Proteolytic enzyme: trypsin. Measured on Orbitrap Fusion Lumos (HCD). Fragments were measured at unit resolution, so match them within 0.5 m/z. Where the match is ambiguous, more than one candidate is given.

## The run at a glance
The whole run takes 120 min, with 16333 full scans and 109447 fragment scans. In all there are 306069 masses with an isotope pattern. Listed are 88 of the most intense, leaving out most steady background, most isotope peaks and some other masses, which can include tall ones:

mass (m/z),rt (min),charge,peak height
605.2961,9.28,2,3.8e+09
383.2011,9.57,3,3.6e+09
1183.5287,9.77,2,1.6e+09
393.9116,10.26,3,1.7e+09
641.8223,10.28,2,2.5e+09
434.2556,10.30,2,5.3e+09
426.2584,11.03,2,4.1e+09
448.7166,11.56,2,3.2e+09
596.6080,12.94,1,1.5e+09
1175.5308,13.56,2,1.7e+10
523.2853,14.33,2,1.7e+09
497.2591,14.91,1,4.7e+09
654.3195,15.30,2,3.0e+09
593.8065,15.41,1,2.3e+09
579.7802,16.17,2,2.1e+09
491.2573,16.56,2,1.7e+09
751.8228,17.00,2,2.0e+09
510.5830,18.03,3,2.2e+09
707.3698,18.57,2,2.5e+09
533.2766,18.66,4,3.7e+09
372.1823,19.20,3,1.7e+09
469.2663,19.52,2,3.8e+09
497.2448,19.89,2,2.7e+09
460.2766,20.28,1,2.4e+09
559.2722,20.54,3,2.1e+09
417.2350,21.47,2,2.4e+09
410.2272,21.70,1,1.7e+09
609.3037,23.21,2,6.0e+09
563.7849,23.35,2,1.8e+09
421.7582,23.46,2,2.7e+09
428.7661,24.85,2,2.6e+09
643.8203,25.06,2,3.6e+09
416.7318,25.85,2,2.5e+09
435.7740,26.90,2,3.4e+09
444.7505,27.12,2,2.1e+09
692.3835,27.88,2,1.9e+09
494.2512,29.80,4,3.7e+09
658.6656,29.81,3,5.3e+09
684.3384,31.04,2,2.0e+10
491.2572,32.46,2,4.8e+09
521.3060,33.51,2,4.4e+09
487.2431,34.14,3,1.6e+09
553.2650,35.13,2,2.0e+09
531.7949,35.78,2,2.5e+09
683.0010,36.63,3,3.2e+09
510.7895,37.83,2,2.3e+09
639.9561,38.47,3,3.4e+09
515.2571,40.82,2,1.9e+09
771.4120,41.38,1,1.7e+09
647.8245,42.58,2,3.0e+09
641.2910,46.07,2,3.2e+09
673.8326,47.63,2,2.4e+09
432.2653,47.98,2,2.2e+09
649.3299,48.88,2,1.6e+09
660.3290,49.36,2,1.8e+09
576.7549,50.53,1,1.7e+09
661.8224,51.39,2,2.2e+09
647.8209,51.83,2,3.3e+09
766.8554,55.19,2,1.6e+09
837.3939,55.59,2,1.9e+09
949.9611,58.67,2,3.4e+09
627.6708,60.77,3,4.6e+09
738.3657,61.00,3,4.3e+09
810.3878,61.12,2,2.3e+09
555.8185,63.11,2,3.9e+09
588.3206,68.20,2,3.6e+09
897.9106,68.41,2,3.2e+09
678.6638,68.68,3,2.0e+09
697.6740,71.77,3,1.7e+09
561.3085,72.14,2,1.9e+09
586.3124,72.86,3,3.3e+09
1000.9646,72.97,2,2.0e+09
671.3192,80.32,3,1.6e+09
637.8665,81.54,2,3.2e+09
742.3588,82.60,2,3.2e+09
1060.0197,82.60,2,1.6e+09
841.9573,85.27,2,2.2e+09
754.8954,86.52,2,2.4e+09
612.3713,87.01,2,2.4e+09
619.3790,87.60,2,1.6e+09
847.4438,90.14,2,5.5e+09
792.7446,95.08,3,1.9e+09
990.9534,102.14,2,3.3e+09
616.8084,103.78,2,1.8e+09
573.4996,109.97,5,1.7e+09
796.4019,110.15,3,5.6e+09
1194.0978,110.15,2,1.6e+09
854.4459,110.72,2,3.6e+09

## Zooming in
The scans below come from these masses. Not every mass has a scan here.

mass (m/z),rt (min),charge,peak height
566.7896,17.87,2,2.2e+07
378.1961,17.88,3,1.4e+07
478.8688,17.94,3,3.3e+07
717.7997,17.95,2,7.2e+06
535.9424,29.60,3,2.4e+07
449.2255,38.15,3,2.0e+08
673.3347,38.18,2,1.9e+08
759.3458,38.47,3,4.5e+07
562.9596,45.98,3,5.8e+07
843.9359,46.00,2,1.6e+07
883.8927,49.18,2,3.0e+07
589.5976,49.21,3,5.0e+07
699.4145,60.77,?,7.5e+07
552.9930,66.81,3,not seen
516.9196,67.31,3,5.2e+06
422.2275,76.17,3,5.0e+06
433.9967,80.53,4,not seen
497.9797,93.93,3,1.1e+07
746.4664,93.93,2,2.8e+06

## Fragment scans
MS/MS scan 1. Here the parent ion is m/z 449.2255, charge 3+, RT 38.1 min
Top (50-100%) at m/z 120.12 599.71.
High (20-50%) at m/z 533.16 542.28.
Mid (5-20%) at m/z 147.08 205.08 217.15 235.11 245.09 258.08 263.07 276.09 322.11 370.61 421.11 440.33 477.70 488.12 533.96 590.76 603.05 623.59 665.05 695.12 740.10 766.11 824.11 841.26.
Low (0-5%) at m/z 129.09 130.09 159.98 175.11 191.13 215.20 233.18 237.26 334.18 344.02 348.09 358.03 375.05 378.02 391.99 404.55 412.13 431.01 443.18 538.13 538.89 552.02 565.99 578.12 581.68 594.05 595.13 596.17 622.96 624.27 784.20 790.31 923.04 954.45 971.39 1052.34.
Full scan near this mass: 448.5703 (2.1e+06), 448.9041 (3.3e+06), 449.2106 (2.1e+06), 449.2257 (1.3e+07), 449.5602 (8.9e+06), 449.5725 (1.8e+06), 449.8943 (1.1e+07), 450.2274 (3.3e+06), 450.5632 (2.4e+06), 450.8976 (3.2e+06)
Interpretation: FDELTHDLVEK
Certainty: 99%
Runners-up: none found
Fragment ions: [(120.12, "Imm-F"), (147.08, "y1"), (235.11, "a2"), (245.09, "b2-H2O or y4^2"), (258.08, "y2-H2O"), (263.07, "b2"), (276.09, "y2"), (358.03, "y3-NH3"), (370.61, "y6^2"), (375.05, "y3"), (391.99, "b3"), (421.11, "y7^2"), (477.70, "y8^2"), (488.12, "y4"), (533.16, "y9-H2O^2"), (542.28, "y9^2"), (590.76, "y10-H2O^2"), (599.71, "y10^2"), (603.05, "y5"), (740.10, "y6"), (841.26, "y7"), (954.45, "y8"), (971.39, "b8"), (1052.34, "b9-H2O")]

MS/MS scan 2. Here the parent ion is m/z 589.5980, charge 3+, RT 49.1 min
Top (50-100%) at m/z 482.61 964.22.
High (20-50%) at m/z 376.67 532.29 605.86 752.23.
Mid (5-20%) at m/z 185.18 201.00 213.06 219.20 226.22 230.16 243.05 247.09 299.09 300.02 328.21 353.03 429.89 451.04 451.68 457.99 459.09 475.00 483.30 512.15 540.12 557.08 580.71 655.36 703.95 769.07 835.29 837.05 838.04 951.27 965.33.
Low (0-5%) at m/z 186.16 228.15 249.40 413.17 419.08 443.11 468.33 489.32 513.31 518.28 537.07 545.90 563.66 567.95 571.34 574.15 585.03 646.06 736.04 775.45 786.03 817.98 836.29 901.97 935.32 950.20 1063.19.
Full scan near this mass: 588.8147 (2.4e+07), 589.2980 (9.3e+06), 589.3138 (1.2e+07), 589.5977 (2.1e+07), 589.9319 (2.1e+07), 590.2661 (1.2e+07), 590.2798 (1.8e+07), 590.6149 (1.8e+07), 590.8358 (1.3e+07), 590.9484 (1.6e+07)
Interpretation: DNC(nem)VFVPDPHQNEK
Certainty: 99%
Runners-up: none found
Fragment ions: [(213.06, "b2-NH3"), (328.21, "y5^2"), (376.67, "y6^2"), (451.04, "b7^2"), (457.99, "b3"), (459.09, "b3 M+1"), (482.61, "y8^2"), (518.28, "y4"), (532.29, "y9^2"), (540.12, "b4-NH3"), (557.08, "b4"), (605.86, "y10^2"), (752.23, "y6"), (964.22, "y8"), (965.33, "y8 M+1")]

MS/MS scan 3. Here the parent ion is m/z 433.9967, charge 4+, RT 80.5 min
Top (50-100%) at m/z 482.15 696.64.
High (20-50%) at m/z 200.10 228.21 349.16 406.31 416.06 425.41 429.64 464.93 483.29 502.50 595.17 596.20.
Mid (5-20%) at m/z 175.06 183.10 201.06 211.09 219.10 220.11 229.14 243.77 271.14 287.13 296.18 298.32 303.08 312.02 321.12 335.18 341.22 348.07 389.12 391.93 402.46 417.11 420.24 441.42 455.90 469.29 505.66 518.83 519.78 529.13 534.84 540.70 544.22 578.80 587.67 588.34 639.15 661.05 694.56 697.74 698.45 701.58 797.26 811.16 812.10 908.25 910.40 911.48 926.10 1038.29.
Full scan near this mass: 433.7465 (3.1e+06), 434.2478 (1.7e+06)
Interpretation: YDIGRKLWIYLHR
Certainty: 30%
Runners-up: AIALLNLINTDEYLR picked at isotope +1, 20%; something else, 50%
The evidence is split between these peptides.
Fragment ions (first sequence): [(175.06, "y1"), (303.08, "b5^2"), (312.02, "y2"), (425.41, "y3"), (429.64, "prec-H2O^4"), (701.58, "y5")]

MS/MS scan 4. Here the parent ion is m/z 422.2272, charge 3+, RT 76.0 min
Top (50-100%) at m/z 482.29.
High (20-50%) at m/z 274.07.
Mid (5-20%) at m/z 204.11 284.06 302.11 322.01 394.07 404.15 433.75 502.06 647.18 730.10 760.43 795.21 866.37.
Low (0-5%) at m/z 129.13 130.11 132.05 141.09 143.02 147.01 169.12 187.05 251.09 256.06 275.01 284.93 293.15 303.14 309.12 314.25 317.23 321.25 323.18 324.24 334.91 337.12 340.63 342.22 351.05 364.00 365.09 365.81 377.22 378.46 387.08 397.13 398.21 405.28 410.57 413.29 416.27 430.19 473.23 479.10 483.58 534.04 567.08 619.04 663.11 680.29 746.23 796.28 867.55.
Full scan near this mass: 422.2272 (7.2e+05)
Interpretation: DWPADLHLIGK
Certainty: 99%
Runners-up: none found
Fragment ions: [(187.05, "y2-NH3"), (204.11, "y2"), (274.07, "a2"), (302.11, "b2"), (317.23, "y3"), (322.01, "y9^3"), (430.19, "y4"), (433.75, "y8^2"), (482.29, "y9^2"), (680.29, "y6"), (795.21, "y7"), (796.28, "y7 M+1"), (866.37, "y8"), (867.55, "y8 M+1")]

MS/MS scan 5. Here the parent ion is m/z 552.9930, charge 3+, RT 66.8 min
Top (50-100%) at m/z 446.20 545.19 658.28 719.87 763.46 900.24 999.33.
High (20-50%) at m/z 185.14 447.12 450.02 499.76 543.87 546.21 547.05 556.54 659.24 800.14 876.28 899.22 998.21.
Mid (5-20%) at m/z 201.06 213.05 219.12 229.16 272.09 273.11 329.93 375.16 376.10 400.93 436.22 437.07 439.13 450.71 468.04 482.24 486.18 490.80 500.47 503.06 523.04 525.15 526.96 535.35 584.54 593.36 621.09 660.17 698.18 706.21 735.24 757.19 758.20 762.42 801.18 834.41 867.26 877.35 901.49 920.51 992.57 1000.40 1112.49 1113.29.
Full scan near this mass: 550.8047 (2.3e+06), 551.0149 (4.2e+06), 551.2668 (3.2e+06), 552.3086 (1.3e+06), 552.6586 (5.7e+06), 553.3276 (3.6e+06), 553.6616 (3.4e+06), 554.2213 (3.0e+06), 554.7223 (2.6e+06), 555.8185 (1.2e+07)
Interpretation: EAAESGIIKVKTIAAR
Certainty: 95%
Runners-up: none found
Fragment ions: [(201.06, "b2 or b4^2"), (272.09, "b3"), (400.93, "b4"), (450.02, "b9^2"), (490.80, "b10-H2O^2"), (499.76, "b10^2"), (500.47, "y9^2"), (526.96, "b6-H2O"), (545.19, "b6"), (546.21, "b6 M+1"), (658.28, "b7"), (706.21, "b14^2"), (899.22, "b9"), (998.21, "b10"), (999.33, "y9"), (1000.40, "y9 M+1"), (1112.49, "y10"), (1113.29, "y10 M+1")]

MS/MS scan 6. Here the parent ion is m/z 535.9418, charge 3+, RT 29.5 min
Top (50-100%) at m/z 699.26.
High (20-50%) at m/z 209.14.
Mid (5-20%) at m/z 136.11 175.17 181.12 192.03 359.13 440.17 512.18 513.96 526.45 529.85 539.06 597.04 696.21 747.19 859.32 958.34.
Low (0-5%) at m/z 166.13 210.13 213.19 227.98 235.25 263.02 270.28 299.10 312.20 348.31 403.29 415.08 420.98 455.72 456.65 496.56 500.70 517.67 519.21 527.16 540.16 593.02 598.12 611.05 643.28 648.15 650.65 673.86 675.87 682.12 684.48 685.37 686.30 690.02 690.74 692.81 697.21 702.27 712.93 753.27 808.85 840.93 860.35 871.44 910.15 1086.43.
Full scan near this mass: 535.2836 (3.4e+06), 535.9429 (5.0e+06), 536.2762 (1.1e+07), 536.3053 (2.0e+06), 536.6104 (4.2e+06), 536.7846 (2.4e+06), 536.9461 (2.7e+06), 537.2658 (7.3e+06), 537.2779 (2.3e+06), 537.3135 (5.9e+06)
Interpretation: AHPDVQVYVGHLDR
Certainty: 99%
Runners-up: none found
Fragment ions: [(192.03, "b2-NH3"), (209.14, "b2"), (455.72, "b8^2"), (597.04, "y5"), (598.12, "y5 M+1"), (648.15, "b6"), (650.65, "y11^2"), (696.21, "y6"), (697.21, "y6 M+1"), (699.26, "y12^2"), (747.19, "b7"), (859.32, "y7"), (860.35, "y7 M+1"), (958.34, "y8"), (1086.43, "y9")]

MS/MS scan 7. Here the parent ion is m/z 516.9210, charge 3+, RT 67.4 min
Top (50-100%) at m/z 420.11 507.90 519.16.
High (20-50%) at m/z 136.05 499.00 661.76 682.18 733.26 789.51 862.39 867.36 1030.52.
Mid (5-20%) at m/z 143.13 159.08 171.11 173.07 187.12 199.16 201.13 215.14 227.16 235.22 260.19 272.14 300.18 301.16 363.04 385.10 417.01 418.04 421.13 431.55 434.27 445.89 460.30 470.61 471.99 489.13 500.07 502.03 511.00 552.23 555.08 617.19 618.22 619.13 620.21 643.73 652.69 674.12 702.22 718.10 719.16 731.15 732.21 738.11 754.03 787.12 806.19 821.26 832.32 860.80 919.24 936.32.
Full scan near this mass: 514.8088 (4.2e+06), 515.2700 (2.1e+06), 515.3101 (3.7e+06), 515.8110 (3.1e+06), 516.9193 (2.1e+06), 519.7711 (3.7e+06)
Interpretation: LGHIMWEYVGMGR
Certainty: 99%
Runners-up: none found
Fragment ions: [(136.05, "Imm-Y"), (159.08, "Imm-W"), (171.11, "b2"), (260.19, "y5^2"), (363.04, "y3"), (420.11, "y4"), (434.27, "b7^2"), (460.30, "y11^3"), (499.00, "y8^2"), (511.00, "prec-H2O^3"), (519.16, "y5"), (552.23, "b5"), (682.18, "y6"), (718.10, "y12^2"), (867.36, "b7"), (1030.52, "b8")]

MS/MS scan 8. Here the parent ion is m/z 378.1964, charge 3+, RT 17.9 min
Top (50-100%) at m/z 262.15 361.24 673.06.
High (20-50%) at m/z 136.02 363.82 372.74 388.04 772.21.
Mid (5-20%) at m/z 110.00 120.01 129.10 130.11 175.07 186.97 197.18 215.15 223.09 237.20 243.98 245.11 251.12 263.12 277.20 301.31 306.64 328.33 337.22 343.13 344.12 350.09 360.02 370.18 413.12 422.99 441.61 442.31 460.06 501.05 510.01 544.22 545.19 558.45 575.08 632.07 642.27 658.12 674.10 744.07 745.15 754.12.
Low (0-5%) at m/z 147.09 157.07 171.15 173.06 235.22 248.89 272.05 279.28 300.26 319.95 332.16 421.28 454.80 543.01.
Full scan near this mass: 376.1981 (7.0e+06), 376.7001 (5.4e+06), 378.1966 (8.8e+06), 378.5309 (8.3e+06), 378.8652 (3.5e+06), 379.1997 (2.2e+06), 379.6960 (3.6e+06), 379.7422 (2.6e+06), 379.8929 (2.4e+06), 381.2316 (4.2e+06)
Interpretation: SYHIGDVVSR
Certainty: 99%
Runners-up: none found
Fragment ions: [(110.00, "Imm-H"), (136.02, "Imm-Y"), (175.07, "y1"), (223.09, "a2"), (243.98, "y2-H2O"), (262.15, "y2"), (337.22, "b6^2"), (360.02, "a3"), (361.24, "y3"), (388.04, "b3"), (441.61, "y8^2"), (460.06, "y4"), (501.05, "b4"), (575.08, "y5"), (632.07, "y6"), (673.06, "b6"), (674.10, "b6 M+1"), (745.15, "y7"), (772.21, "b7")]

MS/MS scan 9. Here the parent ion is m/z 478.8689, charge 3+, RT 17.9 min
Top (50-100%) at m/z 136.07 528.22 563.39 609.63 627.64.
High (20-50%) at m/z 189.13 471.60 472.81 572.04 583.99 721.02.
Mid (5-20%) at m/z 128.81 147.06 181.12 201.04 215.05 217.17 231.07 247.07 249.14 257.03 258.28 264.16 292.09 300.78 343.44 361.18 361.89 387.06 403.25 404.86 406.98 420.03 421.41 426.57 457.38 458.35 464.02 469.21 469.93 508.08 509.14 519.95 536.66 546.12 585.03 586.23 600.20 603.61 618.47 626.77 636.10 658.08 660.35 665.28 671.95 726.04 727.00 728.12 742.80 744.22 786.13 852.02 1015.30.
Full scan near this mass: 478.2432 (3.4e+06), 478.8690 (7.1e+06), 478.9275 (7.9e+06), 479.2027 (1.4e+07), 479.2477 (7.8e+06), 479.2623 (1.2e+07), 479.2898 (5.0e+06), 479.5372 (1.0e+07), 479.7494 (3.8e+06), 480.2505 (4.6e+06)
Interpretation: YQQYMHDYMR
Certainty: 99%
Runners-up: none found
Fragment ions: [(136.07, "Imm-Y"), (264.16, "a2"), (292.09, "b2"), (361.18, "y5^2"), (420.03, "b3"), (426.57, "y6^2 or b6^2"), (469.21, "y3"), (508.08, "y7^2"), (563.39, "y8-H2O^2"), (572.04, "y8^2"), (583.99, "y4"), (585.03, "y4 M+1"), (636.10, "y9^2"), (721.02, "y5"), (1015.30, "y7")]

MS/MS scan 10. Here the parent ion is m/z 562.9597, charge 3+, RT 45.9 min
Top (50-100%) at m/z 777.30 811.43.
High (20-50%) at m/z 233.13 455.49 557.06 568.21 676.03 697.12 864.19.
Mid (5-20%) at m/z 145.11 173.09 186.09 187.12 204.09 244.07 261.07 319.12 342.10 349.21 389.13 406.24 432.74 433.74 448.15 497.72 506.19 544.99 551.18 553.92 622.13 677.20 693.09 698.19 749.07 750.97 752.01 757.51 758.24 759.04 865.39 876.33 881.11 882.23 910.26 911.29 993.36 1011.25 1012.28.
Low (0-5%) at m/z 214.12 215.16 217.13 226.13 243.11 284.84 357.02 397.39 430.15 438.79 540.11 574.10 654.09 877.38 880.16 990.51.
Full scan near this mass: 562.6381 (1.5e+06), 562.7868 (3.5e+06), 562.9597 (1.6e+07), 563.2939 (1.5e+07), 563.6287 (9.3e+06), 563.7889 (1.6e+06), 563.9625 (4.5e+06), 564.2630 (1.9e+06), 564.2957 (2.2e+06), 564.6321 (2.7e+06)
Interpretation: RNALLENVTLDEN(deam)GK
Certainty: 99%
Runners-up: none found
Fragment ions: [(186.09, "y2-H2O"), (187.12, "y2-NH3"), (204.09, "y2"), (243.11, "a2"), (284.84, "b5^2"), (319.12, "y3"), (342.10, "b3"), (349.21, "b6^2"), (389.13, "y7^2"), (406.24, "b7^2"), (438.79, "y8^2"), (448.15, "y4"), (455.49, "b8^2 or b4"), (497.72, "b9-NH3^2 or b9-H2O^2"), (506.19, "b9^2"), (553.92, "b10-H2O^2"), (557.06, "prec-H2O^3"), (568.21, "b5"), (676.03, "y6 or b12-H2O^2"), (697.12, "b6"), (698.19, "b6 M+1"), (777.30, "y7"), (811.43, "b7"), (876.33, "y8"), (877.38, "y8 M+1"), (910.26, "b8"), (911.29, "b8 M+1"), (990.51, "y9")]

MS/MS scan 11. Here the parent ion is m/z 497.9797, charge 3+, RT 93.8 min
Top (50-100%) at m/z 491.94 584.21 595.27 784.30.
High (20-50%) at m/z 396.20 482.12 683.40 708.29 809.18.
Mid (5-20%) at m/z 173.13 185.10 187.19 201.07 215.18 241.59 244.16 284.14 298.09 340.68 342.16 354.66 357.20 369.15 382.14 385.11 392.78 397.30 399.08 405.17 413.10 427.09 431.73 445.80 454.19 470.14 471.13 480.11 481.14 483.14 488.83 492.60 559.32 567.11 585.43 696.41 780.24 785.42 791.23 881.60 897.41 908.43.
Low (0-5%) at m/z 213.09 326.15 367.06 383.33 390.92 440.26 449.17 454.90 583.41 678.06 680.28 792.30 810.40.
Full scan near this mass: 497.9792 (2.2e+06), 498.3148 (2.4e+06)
Interpretation: PRDILLTVINLPK
Certainty: 99%
Runners-up: none found
Fragment ions: [(185.10, "b3^2"), (241.59, "b4^2"), (244.16, "y2"), (298.09, "b5^2"), (342.16, "y6^2"), (354.66, "b6^2"), (357.20, "y3"), (369.15, "b3"), (392.78, "y7^2"), (396.20, "b7-H2O^2"), (405.17, "b7^2"), (445.80, "b8-H2O^2"), (449.17, "y8^2"), (471.13, "y4"), (482.12, "b4"), (483.14, "b4 M+1"), (491.94, "prec-H2O^3"), (584.21, "y5"), (595.27, "b5"), (683.40, "y6"), (708.29, "b6"), (784.30, "y7"), (785.42, "y7 M+1"), (897.41, "y8"), (908.43, "b8")]

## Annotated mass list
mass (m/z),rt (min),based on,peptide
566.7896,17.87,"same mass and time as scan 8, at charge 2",SYHIGDVVSR
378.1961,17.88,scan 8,SYHIGDVVSR
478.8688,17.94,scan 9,YQQYMHDYMR
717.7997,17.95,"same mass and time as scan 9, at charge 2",YQQYMHDYMR
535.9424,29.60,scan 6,AHPDVQVYVGHLDR
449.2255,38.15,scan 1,FDELTHDLVEK
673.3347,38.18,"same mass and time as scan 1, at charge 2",FDELTHDLVEK
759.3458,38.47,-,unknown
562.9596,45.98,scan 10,RNALLENVTLDEN(deam)GK
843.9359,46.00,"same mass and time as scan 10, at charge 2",RNALLENVTLDEN(deam)GK
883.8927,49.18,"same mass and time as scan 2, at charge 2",DNC(nem)VFVPDPHQNEK
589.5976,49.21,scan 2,DNC(nem)VFVPDPHQNEK
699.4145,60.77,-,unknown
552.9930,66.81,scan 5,EAAESGIIKVKTIAAR
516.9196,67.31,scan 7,LGHIMWEYVGMGR
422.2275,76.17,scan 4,DWPADLHLIGK
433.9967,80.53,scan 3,YDIGRKLWIYLHR (only a guess)
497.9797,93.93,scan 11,PRDILLTVINLPK
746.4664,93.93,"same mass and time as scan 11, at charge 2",PRDILLTVINLPK